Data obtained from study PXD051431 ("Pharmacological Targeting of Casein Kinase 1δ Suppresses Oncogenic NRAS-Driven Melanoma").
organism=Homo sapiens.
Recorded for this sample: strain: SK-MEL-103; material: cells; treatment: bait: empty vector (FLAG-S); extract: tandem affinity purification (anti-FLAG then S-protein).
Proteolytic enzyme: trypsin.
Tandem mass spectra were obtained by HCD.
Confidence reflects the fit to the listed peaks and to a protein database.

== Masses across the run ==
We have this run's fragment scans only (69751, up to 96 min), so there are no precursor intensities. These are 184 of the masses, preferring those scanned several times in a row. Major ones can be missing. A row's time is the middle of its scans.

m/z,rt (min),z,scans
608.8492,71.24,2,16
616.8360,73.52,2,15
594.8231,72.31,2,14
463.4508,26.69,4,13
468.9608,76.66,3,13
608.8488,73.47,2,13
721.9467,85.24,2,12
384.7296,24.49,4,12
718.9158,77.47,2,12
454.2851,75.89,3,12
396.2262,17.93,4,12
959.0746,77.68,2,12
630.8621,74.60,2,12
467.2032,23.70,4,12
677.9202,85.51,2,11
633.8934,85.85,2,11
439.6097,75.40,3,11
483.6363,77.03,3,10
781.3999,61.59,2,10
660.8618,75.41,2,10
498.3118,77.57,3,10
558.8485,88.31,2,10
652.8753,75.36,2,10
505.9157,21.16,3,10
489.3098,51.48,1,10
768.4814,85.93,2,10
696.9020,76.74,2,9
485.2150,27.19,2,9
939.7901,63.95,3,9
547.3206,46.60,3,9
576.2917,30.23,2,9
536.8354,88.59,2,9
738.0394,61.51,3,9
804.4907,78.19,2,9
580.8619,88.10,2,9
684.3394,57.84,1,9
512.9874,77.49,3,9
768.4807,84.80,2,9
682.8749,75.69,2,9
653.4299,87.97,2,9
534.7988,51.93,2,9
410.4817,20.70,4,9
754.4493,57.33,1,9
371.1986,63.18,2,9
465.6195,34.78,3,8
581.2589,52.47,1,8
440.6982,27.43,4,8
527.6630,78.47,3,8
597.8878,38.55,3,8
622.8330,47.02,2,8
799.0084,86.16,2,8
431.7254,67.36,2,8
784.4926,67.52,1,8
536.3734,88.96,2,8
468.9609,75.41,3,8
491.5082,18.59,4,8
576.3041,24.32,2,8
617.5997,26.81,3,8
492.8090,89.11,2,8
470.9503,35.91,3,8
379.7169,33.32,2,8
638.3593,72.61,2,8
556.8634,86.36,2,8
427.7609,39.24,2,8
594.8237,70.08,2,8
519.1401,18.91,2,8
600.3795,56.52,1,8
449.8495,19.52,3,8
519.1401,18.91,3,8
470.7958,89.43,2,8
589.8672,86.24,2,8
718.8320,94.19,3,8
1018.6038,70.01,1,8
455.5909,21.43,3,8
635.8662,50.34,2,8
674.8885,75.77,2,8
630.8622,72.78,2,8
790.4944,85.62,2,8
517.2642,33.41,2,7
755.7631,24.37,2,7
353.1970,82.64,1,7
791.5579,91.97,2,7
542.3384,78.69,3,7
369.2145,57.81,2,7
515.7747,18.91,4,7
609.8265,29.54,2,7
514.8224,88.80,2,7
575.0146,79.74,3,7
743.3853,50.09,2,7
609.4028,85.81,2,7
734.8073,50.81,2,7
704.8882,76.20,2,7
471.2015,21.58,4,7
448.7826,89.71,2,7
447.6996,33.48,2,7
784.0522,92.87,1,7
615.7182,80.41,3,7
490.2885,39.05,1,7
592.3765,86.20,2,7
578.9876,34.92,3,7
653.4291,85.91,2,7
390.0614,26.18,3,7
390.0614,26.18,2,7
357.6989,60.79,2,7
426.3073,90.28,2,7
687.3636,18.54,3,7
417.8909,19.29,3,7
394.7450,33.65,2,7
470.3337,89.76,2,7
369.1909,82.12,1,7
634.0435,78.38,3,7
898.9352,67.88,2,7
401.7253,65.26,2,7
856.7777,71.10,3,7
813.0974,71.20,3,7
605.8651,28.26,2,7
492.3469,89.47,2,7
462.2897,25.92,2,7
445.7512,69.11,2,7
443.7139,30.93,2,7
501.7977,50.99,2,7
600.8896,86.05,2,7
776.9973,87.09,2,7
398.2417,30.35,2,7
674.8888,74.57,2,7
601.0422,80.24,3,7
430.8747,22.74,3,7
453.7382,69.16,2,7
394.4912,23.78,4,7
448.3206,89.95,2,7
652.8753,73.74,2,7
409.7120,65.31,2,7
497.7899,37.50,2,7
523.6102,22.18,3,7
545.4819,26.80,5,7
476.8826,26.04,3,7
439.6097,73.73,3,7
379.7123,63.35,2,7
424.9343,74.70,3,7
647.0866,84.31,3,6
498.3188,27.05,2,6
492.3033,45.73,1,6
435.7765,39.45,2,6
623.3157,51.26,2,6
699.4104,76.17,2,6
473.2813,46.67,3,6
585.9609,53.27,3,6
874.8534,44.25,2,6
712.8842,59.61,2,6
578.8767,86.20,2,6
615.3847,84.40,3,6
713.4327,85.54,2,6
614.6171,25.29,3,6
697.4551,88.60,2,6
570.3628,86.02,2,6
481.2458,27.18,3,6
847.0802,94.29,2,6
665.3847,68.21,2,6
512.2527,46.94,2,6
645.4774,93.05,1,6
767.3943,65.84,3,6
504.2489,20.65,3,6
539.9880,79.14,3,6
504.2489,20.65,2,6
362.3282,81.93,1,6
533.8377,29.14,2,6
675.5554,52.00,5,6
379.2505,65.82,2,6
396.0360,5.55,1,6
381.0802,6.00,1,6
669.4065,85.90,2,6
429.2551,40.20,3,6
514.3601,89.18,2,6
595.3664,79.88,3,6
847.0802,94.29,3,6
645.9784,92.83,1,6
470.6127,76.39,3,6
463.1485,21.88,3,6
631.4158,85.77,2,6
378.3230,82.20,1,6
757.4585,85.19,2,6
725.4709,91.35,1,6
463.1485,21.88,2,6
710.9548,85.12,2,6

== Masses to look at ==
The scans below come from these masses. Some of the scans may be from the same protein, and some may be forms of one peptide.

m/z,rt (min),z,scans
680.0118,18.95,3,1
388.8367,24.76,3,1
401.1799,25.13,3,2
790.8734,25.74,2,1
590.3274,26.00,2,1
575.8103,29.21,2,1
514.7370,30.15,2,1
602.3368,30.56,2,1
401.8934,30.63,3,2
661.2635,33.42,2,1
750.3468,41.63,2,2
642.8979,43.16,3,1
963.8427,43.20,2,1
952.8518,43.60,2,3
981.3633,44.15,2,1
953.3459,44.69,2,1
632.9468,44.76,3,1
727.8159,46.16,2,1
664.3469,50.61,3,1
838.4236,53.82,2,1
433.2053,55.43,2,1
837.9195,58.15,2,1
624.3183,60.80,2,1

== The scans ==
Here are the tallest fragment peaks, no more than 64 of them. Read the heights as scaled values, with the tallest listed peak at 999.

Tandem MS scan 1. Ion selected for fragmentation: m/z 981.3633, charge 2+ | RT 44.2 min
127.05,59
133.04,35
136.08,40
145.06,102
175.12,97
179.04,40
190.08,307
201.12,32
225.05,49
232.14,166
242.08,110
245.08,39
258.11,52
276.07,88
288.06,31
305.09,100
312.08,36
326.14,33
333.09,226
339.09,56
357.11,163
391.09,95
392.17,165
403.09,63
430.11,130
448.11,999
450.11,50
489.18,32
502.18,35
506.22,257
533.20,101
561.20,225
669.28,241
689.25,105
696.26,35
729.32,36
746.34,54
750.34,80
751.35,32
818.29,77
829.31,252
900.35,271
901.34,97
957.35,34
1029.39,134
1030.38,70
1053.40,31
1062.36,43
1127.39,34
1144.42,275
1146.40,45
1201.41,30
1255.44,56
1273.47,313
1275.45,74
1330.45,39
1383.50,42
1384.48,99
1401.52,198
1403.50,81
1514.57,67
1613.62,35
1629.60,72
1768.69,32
Ion assignments: 133.04 imm C(cam), 136.08 imm Y, 145.06 a_1, 175.12 y_1, 232.14 y_2, 245.08 internal ED, 258.11 internal QE, 276.07 internal C(+57.02)D, 305.09 a_2, 333.09 b_2, 392.17 y_3, 430.11 b_3-H2O, 448.11 b_3, 489.18 y_4-NH3, 502.18 internal QEDE, 506.22 y_4, 533.20 a_4, 561.20 b_4, 669.28 y_5, 689.25 b_5, 818.29 b_6, 829.31 y_6, 900.35 y_7, 1029.39 y_8, 1062.36 b_8, 1127.39 y_9-NH3, 1144.42 y_9, 1255.44 y_10-H2O, 1273.47 y_10, 1383.50 y_11-H2O, 1384.48 y_11-NH3, 1401.52 y_11
Best match: (+57.02)-DC(+57.02)DLQEDEAC(+57.02)YNC(+57.02)GR - more likely than not, 65% or other - less likely, 35%

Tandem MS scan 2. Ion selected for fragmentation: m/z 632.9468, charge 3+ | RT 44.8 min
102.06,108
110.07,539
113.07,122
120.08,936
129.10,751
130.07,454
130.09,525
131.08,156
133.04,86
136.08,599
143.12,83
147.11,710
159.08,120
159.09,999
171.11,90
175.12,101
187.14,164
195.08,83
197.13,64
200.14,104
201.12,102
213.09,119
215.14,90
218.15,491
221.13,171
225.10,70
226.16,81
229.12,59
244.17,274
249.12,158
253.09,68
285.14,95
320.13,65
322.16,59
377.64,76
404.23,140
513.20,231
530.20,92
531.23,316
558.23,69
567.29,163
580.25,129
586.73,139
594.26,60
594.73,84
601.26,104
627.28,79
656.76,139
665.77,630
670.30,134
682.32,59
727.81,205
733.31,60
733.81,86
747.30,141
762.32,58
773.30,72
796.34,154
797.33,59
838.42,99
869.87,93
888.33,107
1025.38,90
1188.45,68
Ion assignments: 110.07 imm H, 120.08 imm F, 129.10 y_1-H2O, 130.09 y_1-NH3, 131.08 a_2, 136.08 imm Y, 147.11 y_1, 159.08 b_2, 159.09 imm W, 200.14 y_2-H2O, 201.12 y_2-NH3, 218.15 y_2, 221.13 internal TF-CO, 225.10 internal HD-CO, 249.12 internal TF, 253.09 internal HD, 285.14 internal FH, 404.23 y_3, 530.20 b_9²⁺, 531.23 y_13³⁺, 558.23 b_5, 567.29 y_4, 580.25 y_14³⁺, 627.28 precursor-NH3³⁺, 656.76 b_12-H2O²⁺, 665.77 b_12²⁺, 670.30 y_11²⁺, 682.32 y_5, 727.81 y_12²⁺, 747.30 b_13²⁺, 796.34 y_13²⁺, 838.42 y_7, 869.87 y_14²⁺
Best match: GTFHDDRDDGVDYWAK - almost certain, 99%

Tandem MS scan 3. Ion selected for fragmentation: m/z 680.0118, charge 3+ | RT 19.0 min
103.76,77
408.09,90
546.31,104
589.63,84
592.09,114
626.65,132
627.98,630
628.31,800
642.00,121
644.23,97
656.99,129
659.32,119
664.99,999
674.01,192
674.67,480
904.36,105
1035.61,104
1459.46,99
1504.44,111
Ion assignments: -
Best match: no confident match

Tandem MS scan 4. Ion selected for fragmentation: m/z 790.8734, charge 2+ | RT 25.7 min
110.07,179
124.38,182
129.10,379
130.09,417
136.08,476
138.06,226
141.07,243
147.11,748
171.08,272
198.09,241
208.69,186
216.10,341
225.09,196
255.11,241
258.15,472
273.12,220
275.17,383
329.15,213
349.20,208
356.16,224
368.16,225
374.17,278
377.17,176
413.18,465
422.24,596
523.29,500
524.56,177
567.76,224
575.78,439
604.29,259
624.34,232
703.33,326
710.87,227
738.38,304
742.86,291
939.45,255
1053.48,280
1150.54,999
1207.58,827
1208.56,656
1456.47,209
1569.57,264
Ion assignments: 129.10 y_1-H2O, 130.09 y_1-NH3, 141.07 b_2-H2O, 147.11 y_1, 198.09 internal TN-H2O, 216.10 internal TN, 255.11 b_3-H2O, 258.15 y_2-NH3, 273.12 b_3, 275.17 y_2, 356.16 b_4-H2O, 374.17 b_4, 413.18 b_5-H2O, 422.24 y_3, 523.29 y_4, 575.78 y_10²⁺, 604.29 y_11²⁺, 624.34 y_5, 703.33 y_13-NH3²⁺, 738.38 y_6, 939.45 y_8, 1150.54 y_10, 1207.58 y_11
Best match: GTNTGPNNSNTTFQK - almost certain, 99%

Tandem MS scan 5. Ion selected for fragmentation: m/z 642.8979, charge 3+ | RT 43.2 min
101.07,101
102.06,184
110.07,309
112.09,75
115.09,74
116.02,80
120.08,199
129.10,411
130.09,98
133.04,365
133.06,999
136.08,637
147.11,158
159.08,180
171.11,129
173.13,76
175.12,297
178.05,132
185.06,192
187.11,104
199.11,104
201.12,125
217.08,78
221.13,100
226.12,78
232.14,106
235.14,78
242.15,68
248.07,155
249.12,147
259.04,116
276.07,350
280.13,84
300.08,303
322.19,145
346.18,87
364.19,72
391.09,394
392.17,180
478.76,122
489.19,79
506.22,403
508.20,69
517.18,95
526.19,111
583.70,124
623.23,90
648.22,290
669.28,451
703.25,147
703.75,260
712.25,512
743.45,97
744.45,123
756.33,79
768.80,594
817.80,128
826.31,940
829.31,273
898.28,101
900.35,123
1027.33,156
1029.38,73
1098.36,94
Ion assignments: 101.07 imm Q, 102.06 imm E, 112.09 imm R-NH3, 133.04 imm C(cam), 136.08 imm Y, 175.12 y_1, 232.14 y_2, 242.15 internal LQ, 248.07 a_2, 276.07 b_2, 391.09 b_3, 392.17 y_3, 489.19 y_4-NH3, 506.22 y_4, 508.20 internal LQED(+21.98), 583.70 y_9²⁺, 648.22 y_10²⁺, 669.28 y_5, 703.25 y_11-H2O²⁺, 703.75 y_11-NH3²⁺, 712.25 y_11²⁺, 768.80 y_12²⁺, 817.80 y_13-NH3²⁺, 826.31 y_13²⁺, 829.31 y_6, 898.28 b_7, 900.35 y_7, 1027.33 b_8, 1029.38 y_8, 1098.36 b_9
Best match: DC(+57.02)DLQEDEAC(+57.02)YNC(+57.02)GR and a sodium ion in place of a proton (+21.982 Da), position not fixed by the fragments - highly likely, 90%

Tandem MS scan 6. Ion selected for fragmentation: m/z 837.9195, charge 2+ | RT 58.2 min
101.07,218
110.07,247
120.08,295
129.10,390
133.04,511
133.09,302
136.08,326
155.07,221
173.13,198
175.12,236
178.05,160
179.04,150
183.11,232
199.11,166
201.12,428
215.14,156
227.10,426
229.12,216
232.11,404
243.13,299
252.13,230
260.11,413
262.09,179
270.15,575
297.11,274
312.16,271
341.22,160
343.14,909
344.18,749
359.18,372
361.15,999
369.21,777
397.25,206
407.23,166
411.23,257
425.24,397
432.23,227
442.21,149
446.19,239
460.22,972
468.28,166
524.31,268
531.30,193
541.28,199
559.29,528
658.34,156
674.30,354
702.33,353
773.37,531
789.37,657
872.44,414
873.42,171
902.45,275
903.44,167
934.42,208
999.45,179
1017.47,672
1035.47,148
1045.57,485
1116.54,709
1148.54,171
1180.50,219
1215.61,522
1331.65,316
Ion assignments: 133.04 imm C(cam), 173.13 a_2, 183.11 b_2-H2O, 199.11 internal PE-CO, 201.12 b_2, 227.10 internal PE, 229.12 y_2-H2O, 232.11 internal C(+57.02)V-CO, 260.11 internal C(+57.02)V, 262.09 internal TC(+57.02), 343.14 b_3-H2O, 344.18 y_3, 359.18 internal C(+57.02)VV, 361.15 b_3, 432.23 a_4, 442.21 b_4-H2O, 446.19 internal SKDD, 460.22 b_4, 531.30 a_5, 541.28 b_5-H2O, 559.29 b_5, 702.33 y_6, 789.37 y_7, 902.45 y_8, 1017.47 y_9, 1116.54 y_10, 1215.61 y_11, 1331.65 b_12
Best match: VTC(+57.02)VVVDISKDDPEV - almost certain, 99%

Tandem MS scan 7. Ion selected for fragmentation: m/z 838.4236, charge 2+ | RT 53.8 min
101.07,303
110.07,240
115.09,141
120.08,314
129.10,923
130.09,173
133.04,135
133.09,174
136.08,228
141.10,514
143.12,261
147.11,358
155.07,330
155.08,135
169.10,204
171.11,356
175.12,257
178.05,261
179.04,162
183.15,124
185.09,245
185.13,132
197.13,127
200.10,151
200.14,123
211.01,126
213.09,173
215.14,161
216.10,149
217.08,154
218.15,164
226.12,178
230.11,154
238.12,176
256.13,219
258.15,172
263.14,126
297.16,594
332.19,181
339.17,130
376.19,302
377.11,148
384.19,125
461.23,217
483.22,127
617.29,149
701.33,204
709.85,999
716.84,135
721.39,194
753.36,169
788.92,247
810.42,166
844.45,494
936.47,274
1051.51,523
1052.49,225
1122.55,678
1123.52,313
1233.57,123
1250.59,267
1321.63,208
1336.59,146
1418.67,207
Ion assignments: 101.07 imm Q, 120.08 imm F, 129.10 y_1-H2O, 130.09 y_1-NH3, 143.12 a_2, 147.11 y_1, 171.11 b_2, 200.14 y_2-H2O, 218.15 y_2, 238.12 internal SPA-H2O, 256.13 internal SPA, 258.15 b_3, 297.16 internal PAQ, 332.19 y_3, 384.19 internal SPAQ, 461.23 y_4, 483.22 internal PAQAD, 617.29 y_11-NH3²⁺, 701.33 y_13-NH3²⁺, 709.85 y_13²⁺, 721.39 y_6, 753.36 y_14²⁺, 936.47 y_8, 1051.51 y_9, 1122.55 y_10, 1233.57 y_11-NH3, 1250.59 y_11, 1321.63 y_12, 1418.67 y_13
Best match: GLSPAQADSQFLENAK - almost certain, 99%

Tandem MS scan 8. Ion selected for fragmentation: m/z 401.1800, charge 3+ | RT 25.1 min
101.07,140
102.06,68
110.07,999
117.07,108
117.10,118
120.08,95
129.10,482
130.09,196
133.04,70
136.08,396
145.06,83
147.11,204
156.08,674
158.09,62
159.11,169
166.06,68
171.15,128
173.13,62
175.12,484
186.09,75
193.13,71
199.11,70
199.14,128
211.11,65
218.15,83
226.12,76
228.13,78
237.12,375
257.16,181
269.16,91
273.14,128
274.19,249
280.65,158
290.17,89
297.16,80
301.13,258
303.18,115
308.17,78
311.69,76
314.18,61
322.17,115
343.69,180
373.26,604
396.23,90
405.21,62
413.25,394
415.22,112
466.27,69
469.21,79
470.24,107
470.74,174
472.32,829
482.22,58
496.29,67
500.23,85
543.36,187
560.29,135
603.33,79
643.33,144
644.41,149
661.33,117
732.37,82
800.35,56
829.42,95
Ion assignments: 110.07 imm H, 133.04 imm C(cam), 136.08 imm Y, 156.08 y_1, 237.12 a_2, 269.16 y_2, 469.21 y_7²⁺, 482.22 y_4-H2O, 500.23 y_4, 800.35 y_6
Best match: TYHYHC(+57.02)ALH - more likely than not, 75% or other - less likely, 25%

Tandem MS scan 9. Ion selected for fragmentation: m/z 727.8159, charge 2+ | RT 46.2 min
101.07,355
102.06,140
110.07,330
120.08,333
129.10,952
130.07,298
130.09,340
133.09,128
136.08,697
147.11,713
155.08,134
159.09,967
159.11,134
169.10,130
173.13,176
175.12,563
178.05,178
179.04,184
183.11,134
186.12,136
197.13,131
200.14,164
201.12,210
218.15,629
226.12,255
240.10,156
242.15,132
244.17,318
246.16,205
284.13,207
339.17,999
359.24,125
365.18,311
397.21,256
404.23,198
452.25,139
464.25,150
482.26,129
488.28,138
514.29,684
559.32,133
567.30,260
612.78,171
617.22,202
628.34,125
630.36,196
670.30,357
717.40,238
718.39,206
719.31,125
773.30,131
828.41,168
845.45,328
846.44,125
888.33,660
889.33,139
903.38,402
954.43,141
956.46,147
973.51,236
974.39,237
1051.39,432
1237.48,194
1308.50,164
Compared with scan 2, this peptide measures about 442.20 Da lighter. Shared peaks include scan 2's y_1, y_2, y_3, y_4 and y_11²⁺.
Ion assignments: 129.10 y_1-H2O, 130.09 y_1-NH3, 136.08 imm Y, 147.11 y_1, 159.09 imm W, 200.14 y_2-H2O, 201.12 y_2-NH3, 218.15 y_2, 404.23 y_3, 567.30 y_4, 612.78 y_10²⁺, 617.22 b_5, 670.30 y_11²⁺, 719.31 precursor-NH3²⁺, 773.30 b_7, 888.33 b_8, 1051.39 b_9, 1237.48 b_10, 1308.50 b_11
Best match: DDRDDGVDYWAK - almost certain, 99%

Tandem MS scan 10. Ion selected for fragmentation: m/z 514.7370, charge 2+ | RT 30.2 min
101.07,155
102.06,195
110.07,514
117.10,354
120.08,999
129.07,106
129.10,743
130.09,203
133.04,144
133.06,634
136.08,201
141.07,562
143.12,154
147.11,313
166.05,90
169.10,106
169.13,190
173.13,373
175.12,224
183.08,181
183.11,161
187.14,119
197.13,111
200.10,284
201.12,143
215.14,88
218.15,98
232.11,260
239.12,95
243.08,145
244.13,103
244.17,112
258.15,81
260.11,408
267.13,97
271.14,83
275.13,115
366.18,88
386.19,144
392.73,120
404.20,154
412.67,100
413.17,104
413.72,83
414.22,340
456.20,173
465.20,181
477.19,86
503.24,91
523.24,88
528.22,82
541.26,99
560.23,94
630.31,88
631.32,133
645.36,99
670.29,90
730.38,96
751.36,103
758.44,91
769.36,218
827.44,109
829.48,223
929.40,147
Ion assignments: 102.06 imm E, 110.07 imm H, 120.08 imm F, 133.04 imm C(cam), 232.11 a_2, 260.11 b_2, 267.13 y_2, 366.18 internal VEH, 386.19 y_3-H2O, 404.20 y_3, 456.20 y_7-H2O²⁺, 465.20 y_7²⁺, 503.24 internal VEHH, 523.24 y_4-H2O, 541.26 y_4, 670.29 y_5, 751.36 y_6-H2O, 769.36 y_6, 929.40 y_7
Best match: VC(+57.02)VEHHTF - almost certain, 99%

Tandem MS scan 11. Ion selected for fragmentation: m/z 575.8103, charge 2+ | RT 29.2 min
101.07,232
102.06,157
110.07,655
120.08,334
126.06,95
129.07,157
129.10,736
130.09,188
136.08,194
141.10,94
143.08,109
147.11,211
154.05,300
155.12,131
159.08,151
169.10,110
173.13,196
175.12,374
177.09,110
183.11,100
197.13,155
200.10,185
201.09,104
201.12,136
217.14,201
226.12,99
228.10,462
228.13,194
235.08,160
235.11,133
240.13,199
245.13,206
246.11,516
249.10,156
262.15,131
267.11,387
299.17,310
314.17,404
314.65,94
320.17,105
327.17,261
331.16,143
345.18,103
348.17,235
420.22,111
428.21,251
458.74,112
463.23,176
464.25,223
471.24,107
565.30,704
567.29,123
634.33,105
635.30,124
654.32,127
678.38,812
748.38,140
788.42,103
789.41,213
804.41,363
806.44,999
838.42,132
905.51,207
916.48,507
Ion assignments: 101.07 imm Q, 175.12 y_1, 228.10 b_3-H2O, 246.11 b_3, 262.15 y_2, 327.17 b_4-H2O, 345.18 b_4, 464.25 y_4, 565.30 y_5, 678.38 y_6, 788.42 b_8, 789.41 y_7-NH3, 806.44 y_7, 905.51 y_8
Best match: SGTVQLTTTSR - almost certain, 99%

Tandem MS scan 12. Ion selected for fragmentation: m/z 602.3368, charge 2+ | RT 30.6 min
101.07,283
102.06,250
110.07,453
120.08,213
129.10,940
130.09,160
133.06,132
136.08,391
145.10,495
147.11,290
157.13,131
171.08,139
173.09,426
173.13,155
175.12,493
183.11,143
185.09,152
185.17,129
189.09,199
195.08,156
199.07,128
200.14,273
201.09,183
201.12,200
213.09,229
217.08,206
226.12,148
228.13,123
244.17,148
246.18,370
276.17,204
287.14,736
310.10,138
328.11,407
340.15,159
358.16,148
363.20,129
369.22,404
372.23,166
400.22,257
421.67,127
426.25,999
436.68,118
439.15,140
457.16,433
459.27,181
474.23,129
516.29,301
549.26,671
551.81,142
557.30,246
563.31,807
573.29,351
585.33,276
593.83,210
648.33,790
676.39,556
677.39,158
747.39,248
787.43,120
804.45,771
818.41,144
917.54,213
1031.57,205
Ion assignments: 101.07 imm Q, 110.07 imm H, 145.10 a_2, 173.09 b_2, 175.12 y_1, 200.14 internal NI-CO, 228.13 internal NI, 287.14 b_3, 369.22 y_3, 372.23 a_4, 400.22 b_4, 426.25 y_4, 459.27 y_8²⁺, 516.29 y_9²⁺, 551.81 y_10²⁺, 563.31 y_5, 676.39 y_6, 787.43 y_7-NH3, 804.45 y_7, 917.54 y_8, 1031.57 y_9
Best match: TANIQLHGPPR - almost certain, 99%

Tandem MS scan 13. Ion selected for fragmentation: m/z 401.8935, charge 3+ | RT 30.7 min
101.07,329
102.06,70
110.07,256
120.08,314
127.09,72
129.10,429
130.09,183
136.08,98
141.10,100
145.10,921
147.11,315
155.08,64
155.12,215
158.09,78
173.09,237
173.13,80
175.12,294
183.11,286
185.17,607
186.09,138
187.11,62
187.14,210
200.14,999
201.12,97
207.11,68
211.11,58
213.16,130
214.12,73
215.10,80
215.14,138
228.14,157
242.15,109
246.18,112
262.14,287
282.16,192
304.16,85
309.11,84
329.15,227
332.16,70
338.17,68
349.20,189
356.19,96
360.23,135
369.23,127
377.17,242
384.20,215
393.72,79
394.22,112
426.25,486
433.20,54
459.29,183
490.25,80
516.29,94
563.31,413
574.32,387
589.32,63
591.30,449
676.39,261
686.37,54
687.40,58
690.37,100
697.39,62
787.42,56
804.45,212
Same neutral mass as scan 12, in a different charge state and at about the same time. Shared peaks include that scan's b_2, y_1, y_3, y_4, y_5, y_6, y_7 and y_9²⁺.
Ion assignments: 101.07 imm Q, 110.07 imm H, 145.10 a_2, 155.08 b_2-H2O, 158.09 y_1-NH3, 173.09 b_2, 175.12 y_1, 282.16 y_5²⁺, 356.19 internal NIQ, 369.23 y_3, 394.22 y_7-NH3²⁺, 426.25 y_4, 516.29 y_9²⁺, 563.31 y_5, 676.39 y_6, 787.42 y_7-NH3, 804.45 y_7
Best match: TANIQLHGPPR - almost certain, 99%

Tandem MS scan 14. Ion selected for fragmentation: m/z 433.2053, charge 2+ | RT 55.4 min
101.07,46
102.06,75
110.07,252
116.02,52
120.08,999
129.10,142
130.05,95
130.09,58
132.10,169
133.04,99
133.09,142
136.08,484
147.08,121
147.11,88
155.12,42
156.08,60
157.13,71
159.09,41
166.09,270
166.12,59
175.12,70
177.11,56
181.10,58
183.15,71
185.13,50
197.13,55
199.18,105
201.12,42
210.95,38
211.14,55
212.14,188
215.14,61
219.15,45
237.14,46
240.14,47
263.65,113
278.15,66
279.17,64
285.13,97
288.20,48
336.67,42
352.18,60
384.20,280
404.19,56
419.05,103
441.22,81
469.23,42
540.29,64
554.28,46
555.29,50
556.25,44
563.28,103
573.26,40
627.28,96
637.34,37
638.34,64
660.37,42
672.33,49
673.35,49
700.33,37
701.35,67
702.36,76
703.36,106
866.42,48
Ion assignments: -
Best match: no reliable match

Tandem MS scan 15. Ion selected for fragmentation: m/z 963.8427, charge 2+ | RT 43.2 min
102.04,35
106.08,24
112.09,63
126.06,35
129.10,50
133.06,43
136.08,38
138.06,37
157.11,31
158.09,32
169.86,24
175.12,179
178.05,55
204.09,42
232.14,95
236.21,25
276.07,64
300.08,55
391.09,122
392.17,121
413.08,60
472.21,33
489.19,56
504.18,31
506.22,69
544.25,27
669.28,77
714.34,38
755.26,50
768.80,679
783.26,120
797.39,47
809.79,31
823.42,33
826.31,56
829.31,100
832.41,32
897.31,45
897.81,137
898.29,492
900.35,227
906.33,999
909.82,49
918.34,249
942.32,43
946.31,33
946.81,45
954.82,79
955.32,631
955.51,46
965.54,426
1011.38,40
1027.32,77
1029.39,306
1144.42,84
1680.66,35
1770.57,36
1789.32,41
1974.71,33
The same neutral mass as scan 5, in a different charge state and at about the same time. A modification may sit on another residue here, which would move the fragments between the two sites. Recurring here: that scan's y_2, y_3, y_5, y_6, y_7, y_8, y_12²⁺ and y_13²⁺.
Ion assignments: 112.09 imm R-NH3, 136.08 imm Y, 157.11 y_1-H2O, 158.09 y_1-NH3, 175.12 y_1, 232.14 y_2, 276.07 b_2, 391.09 b_3, 392.17 y_3, 489.19 y_4-NH3, 504.18 b_4, 669.28 y_5, 755.26 a_6, 768.80 y_12²⁺, 783.26 b_6, 826.31 y_13²⁺, 829.31 y_6, 897.81 y_14-NH3²⁺, 898.29 b_7, 900.35 y_7, 906.33 y_14²⁺, 955.32 precursor-NH3²⁺, 1011.38 y_8-H2O, 1029.39 y_8, 1144.42 y_9
Best match: DC(+57.02)DLQEDEAC(+57.02)YNC(+57.02)GR plus a sodium ion in place of a proton (+21.982 Da), site not determined - highly likely, 90%

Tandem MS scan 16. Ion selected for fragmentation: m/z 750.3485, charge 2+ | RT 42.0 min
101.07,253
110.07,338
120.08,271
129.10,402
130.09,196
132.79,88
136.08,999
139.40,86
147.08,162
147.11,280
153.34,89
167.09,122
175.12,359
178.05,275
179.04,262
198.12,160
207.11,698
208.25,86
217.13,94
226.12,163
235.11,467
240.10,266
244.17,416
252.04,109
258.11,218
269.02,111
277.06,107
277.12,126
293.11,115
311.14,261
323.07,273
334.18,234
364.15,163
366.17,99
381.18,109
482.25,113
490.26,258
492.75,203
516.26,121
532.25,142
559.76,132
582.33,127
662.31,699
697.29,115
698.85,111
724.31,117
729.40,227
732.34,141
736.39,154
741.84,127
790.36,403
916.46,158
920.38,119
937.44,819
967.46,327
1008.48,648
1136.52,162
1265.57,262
Ion assignments: 101.07 imm Q, 120.08 imm F, 136.08 imm Y, 175.12 y_1, 207.11 a_2, 235.11 b_2, 240.10 internal EQ-H2O, 258.11 internal EQ, 293.11 internal YE, 364.15 b_3, 490.26 y_4, 559.76 y_10-H2O²⁺, 662.31 y_6, 741.84 precursor-NH3²⁺, 790.36 y_7, 937.44 y_8, 1008.48 y_9, 1136.52 y_10, 1265.57 y_11
Best match: AYEQAFQGDESVR - almost certain, 99%

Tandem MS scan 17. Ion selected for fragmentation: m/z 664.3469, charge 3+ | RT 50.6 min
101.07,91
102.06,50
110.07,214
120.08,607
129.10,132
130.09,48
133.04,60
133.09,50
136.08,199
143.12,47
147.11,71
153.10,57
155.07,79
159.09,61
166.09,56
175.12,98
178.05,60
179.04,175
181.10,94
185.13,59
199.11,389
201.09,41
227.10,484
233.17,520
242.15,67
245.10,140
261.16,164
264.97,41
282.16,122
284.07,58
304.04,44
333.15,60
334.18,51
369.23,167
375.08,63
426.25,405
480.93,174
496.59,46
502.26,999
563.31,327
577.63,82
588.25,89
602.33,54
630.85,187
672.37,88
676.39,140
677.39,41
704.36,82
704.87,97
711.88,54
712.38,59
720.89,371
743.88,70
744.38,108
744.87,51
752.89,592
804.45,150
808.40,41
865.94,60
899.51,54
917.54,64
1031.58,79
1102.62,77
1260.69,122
Relative to scan 12, the neutral mass is about 787.36 Da heavier. Recurring here: that scan's y_1, y_3, y_4, y_5, y_6, y_7, y_8 and y_9.
Ion assignments: 101.07 imm Q, 102.06 imm E, 110.07 imm H, 120.08 imm F, 175.12 y_1, 199.11 internal PE-CO, 227.10 internal PE, 233.17 a_2, 242.15 internal IQ, 245.10 internal PM(+15.99), 261.16 b_2, 282.16 y_5²⁺, 369.23 y_3, 426.25 y_4, 563.31 y_5, 577.63 y_16³⁺, 588.25 internal PM(+15.99)GTAN, 602.33 y_11²⁺, 630.85 y_12²⁺, 672.37 y_13-CH4SO²⁺, 676.39 y_6, 704.36 y_13²⁺, 704.87 y_13²⁺ M+1, 720.89 y_14-CH4SO²⁺, 743.88 y_14-H2O²⁺, 744.38 y_14-NH3²⁺, 752.89 y_14²⁺, 804.45 y_7, 865.94 y_16²⁺, 917.54 y_8, 1031.58 y_9, 1102.62 y_10, 1260.69 y_12
Best match: FLPEPM(+15.99)GTANIQLHGPPR - almost certain, 99%

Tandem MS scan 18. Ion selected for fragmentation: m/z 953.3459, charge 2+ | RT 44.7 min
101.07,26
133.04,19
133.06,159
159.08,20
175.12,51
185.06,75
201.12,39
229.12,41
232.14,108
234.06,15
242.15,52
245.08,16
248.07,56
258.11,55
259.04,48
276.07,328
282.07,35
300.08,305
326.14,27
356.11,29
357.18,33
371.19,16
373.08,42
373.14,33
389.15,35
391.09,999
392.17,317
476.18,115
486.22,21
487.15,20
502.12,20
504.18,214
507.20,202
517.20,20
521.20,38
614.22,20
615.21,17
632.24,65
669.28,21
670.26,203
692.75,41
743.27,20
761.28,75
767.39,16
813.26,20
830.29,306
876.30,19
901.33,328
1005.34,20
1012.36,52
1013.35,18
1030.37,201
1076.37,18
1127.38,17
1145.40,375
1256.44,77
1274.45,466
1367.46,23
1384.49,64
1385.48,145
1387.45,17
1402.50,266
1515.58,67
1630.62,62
Relative to scan 15, the neutral mass is about 20.99 Da lighter. The peaks in common include that scan's b_2, b_3, b_4, y_1, y_2 and y_3.
Ion assignments: 101.07 imm Q, 133.04 imm C(cam), 175.12 y_1, 201.12 internal DL-CO, 229.12 internal DL, 232.14 y_2, 242.15 internal LQ, 245.08 internal ED, 248.07 a_2, 258.11 internal QE, 276.07 b_2, 357.18 internal DLQ, 371.19 internal LQE, 373.08 b_3-H2O, 373.14 internal QED, 389.15 internal C(+57.02)DL, 391.09 b_3, 392.17 y_3, 476.18 a_4, 486.22 internal DLQE, 504.18 b_4, 507.20 y_4, 614.22 b_5-H2O, 615.21 b_5-NH3, 632.24 b_5, 670.26 y_5, 692.75 y_11-H2O²⁺, 743.27 b_6-H2O, 761.28 b_6, 813.26 y_6-NH3, 830.29 y_6, 876.30 b_7, 901.33 y_7, 1012.36 y_8-H2O, 1013.35 y_8-NH3, 1030.37 y_8, 1127.38 y_9-H2O, 1145.40 y_9, 1256.44 y_10-H2O, 1274.45 y_10, 1384.49 y_11-H2O, 1385.48 y_11-NH3, 1402.50 y_11, 1515.58 y_12, 1630.62 y_13
Best match: DC(+57.02)DLQEDEAC(+57.02)YN(+0.98)C(+57.02)GR - almost certain, 99%

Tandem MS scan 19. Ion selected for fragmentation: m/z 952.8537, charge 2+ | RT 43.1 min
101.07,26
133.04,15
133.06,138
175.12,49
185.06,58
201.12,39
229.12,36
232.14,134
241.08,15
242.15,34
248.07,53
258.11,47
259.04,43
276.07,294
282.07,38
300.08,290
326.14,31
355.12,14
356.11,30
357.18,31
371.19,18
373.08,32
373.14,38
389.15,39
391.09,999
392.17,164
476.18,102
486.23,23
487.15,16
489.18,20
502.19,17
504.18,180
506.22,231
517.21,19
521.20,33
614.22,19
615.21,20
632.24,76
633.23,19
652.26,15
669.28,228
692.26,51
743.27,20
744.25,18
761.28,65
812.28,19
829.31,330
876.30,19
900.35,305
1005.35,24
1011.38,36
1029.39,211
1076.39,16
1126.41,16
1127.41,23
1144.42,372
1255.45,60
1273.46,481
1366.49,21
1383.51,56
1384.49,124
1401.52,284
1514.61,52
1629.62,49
Against scan 18, the neutral mass is about 0.98 Da lighter. Shared peaks include that scan's b_3, b_4, b_5, b_6, b_7, y_1, y_2 and y_3. Moved by the same mass: scan 18's y_4 to 506.22, y_5 to 669.28, y_6 to 829.31, y_7 to 900.35, y_8 to 1029.39.
Ion assignments: 101.07 imm Q, 133.04 imm C(cam), 175.12 y_1, 201.12 internal DL-CO, 229.12 internal DL, 232.14 y_2, 242.15 internal LQ, 248.07 a_2, 258.11 internal QE, 276.07 b_2, 355.12 internal QED-H2O, 357.18 internal DLQ, 371.19 internal LQE, 373.08 b_3-H2O, 373.14 internal QED, 389.15 internal C(+57.02)DL, 391.09 b_3, 392.17 y_3, 476.18 a_4, 489.18 y_4-NH3, 504.18 b_4, 506.22 y_4, 517.21 internal C(+57.02)DLQ, 614.22 b_5-H2O, 615.21 b_5-NH3, 632.24 b_5, 652.26 y_5-NH3, 669.28 y_5, 692.26 y_11-H2O²⁺, 743.27 b_6-H2O, 744.25 b_6-NH3, 761.28 b_6, 812.28 y_6-NH3, 829.31 y_6, 876.30 b_7, 900.35 y_7, 1005.35 b_8, 1011.38 y_8-H2O, 1029.39 y_8, 1076.39 b_9, 1126.41 y_9-H2O, 1144.42 y_9, 1255.45 y_10-H2O, 1273.46 y_10, 1383.51 y_11-H2O, 1384.49 y_11-NH3, 1401.52 y_11, 1514.61 y_12, 1629.62 y_13
Best match: DC(+57.02)DLQEDEAC(+57.02)YNC(+57.02)GR - almost certain, 99%

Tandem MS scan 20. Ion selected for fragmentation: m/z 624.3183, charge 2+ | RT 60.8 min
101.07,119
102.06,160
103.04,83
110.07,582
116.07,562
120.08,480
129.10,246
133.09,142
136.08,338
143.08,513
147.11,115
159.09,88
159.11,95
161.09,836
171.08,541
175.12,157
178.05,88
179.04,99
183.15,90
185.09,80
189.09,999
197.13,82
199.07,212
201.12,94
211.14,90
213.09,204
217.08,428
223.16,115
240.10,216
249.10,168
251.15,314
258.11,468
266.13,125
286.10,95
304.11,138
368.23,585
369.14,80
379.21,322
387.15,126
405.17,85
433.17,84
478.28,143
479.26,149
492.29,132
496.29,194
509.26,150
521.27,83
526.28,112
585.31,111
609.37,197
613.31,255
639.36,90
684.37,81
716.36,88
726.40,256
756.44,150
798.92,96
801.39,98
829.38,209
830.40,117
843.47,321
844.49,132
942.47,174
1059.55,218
Ion assignments: 101.07 imm Q, 102.06 imm E, 110.07 imm H, 120.08 imm F, 161.09 a_2, 171.08 b_2-H2O, 189.09 b_2, 199.07 internal SE-H2O, 217.08 internal SE, 223.16 internal HI-CO, 251.15 internal HI, 258.11 b_3-H2O, 266.13 internal QH, 286.10 internal SES-H2O, 304.11 internal SES, 368.23 y_3, 379.21 internal IQH, 387.15 b_4-H2O, 478.28 y_4-H2O, 479.26 y_4-NH3, 492.29 internal IQHI, 496.29 y_4, 521.27 y_9-H2O²⁺, 526.28 internal FIQH, 609.37 y_5, 756.44 y_6, 843.47 y_7, 1059.55 y_9
Best match: STSESFIQHIV - almost certain, 99%

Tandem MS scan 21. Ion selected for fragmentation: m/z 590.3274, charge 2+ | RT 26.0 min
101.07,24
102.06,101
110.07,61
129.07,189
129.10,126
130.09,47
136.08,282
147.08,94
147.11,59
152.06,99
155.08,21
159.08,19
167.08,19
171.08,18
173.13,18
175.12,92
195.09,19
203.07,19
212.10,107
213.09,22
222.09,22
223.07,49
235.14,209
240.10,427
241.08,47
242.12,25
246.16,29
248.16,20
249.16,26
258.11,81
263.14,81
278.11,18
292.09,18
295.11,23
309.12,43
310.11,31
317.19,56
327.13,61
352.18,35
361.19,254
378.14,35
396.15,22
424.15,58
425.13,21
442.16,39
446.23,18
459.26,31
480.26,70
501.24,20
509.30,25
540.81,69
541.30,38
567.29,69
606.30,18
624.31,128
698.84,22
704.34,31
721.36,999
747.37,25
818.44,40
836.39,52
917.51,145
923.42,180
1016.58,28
Ion assignments: 102.06 imm E, 129.10 y_1-H2O, 130.09 y_1-NH3, 136.08 imm Y, 147.11 y_1, 235.14 a_2, 248.16 y_2, 263.14 b_2, 459.26 y_8²⁺, 818.44 y_7, 917.51 y_8, 1016.58 y_9
Best match: YVVERPSTTK - more likely than not, 75% or other - less likely, 25%

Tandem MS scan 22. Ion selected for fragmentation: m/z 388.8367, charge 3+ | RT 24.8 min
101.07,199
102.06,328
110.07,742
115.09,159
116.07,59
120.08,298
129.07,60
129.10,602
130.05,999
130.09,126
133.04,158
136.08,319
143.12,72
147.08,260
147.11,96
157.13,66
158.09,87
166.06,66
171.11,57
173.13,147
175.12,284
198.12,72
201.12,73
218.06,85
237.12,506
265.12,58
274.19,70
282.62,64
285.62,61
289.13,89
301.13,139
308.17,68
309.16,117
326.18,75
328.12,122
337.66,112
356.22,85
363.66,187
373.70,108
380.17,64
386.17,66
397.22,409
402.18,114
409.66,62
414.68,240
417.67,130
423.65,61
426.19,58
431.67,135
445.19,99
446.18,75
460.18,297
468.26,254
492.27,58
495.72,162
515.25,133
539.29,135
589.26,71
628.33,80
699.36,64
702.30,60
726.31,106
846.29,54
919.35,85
Ion assignments: 101.07 imm Q, 110.07 imm H, 129.07 y_1-H2O, 130.05 y_1-NH3, 133.04 imm C(cam), 136.08 imm Y, 147.08 y_1, 237.12 a_2, 265.12 b_2, 402.18 b_3, 431.67 b_6²⁺, 460.18 b_7²⁺, 702.30 b_5, 919.35 b_7
Best match: TYHYHC(+57.02)GVQ - almost certain, 99%

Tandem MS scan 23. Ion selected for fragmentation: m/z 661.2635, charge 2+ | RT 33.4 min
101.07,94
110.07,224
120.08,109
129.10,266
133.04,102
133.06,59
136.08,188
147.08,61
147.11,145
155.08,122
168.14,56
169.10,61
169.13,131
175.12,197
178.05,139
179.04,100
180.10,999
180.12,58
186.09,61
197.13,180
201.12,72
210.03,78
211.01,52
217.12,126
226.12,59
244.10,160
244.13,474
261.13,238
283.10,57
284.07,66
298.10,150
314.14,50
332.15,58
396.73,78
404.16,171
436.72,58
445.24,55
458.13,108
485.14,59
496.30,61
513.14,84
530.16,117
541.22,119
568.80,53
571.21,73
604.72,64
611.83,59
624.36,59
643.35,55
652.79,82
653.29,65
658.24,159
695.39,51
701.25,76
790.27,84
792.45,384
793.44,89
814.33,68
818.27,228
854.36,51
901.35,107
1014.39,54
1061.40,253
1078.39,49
Ion assignments: 110.07 imm H, 133.04 imm C(cam), 147.08 y_2, 197.13 b_2-CH4SO, 226.12 y_3-H2O, 244.13 y_3, 261.13 b_2, 404.16 y_4, 458.13 internal C(+57.02)HC(+57.02), 541.22 y_5, 604.72 y_10²⁺, 701.25 y_6, 814.33 y_7, 901.35 y_8, 1014.39 b_8-CH4SO, 1061.40 y_9, 1078.39 b_8
Best match: LM(+15.99)C(+57.02)SLC(+57.02)HC(+57.02)PGA - almost certain, 99%

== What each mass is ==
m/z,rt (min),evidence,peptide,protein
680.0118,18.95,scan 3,unlabelled,-
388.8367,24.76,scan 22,TYHYHC(+57.02)GVQ,PHF6
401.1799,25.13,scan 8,TYHYHC(+57.02)ALH (uncertain),"PHF6, if the peptide is right"
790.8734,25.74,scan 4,GTNTGPNNSNTTFQK,BCLAF1
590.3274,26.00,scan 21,YVVERPSTTK (uncertain),"BCLAF1, if the peptide is right"
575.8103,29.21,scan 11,SGTVQLTTTSR,PHF6
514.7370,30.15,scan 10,VC(+57.02)VEHHTF,EPB41L2 (or a close relative)
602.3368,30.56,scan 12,TANIQLHGPPR,BSG
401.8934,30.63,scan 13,TANIQLHGPPR,BSG
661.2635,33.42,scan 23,LM(+15.99)C(+57.02)SLC(+57.02)HC(+57.02)PGA,PHF6
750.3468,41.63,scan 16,AYEQAFQGDESVR,LRP1
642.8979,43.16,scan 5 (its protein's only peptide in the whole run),"DC(+57.02)DLQEDEAC(+57.02)YNC(+57.02)GR, carrying a sodium ion in place of a proton (+21.982 Da) at an undetermined site",CNBP (rests on one peptide)
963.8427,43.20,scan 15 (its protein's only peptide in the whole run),"DC(+57.02)DLQEDEAC(+57.02)YNC(+57.02)GR and a sodium ion in place of a proton (+21.982 Da), position not fixed by the fragments",CNBP (rests on one peptide)
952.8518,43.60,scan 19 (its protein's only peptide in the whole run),DC(+57.02)DLQEDEAC(+57.02)YNC(+57.02)GR,CNBP (rests on one peptide)
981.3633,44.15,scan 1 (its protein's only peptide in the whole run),(+57.02)-DC(+57.02)DLQEDEAC(+57.02)YNC(+57.02)GR (uncertain),"CNBP, if the peptide is right (rests on one peptide)"
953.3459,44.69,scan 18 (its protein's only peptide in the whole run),DC(+57.02)DLQEDEAC(+57.02)YN(+0.98)C(+57.02)GR,CNBP (rests on one peptide)
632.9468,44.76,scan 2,GTFHDDRDDGVDYWAK,a variant or close relative of BCLAF1
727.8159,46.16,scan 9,DDRDDGVDYWAK,BCLAF1
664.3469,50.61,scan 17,FLPEPM(+15.99)GTANIQLHGPPR,BSG
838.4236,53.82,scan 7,GLSPAQADSQFLENAK,EPB41L2
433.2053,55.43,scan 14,unlabelled,-
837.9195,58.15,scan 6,VTC(+57.02)VVVDISKDDPEV,-
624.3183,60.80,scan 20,STSESFIQHIV,BCLAF1

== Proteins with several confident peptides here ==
- Scans 2, 4, 9 and 20: 4 peptides of Bcl-2-associated transcription factor 1 (BCLAF1, Q9NYF8) or of its close relatives. Scan 21 may belong here too.
- Scans 7 and 10: 2 peptides of Band 4.1-like protein 2 (EPB41L2, O43491). These scans cover residues 384-399 and 487-494 of its 1005 residues. 1 of the peptides could also come from a close relative.
- Scans 11, 22 and 23: 3 peptides of PHD finger protein 6 (PHF6, Q8IWS0). These scans cover residues 80-90, 247-257 and 300-308 of its 365 residues. Scan 8 may belong here too.
- Scans 12, 13 and 17: 2 peptides of Basigin (BSG, P35613). These scans cover residues 205-222 of its 385 residues.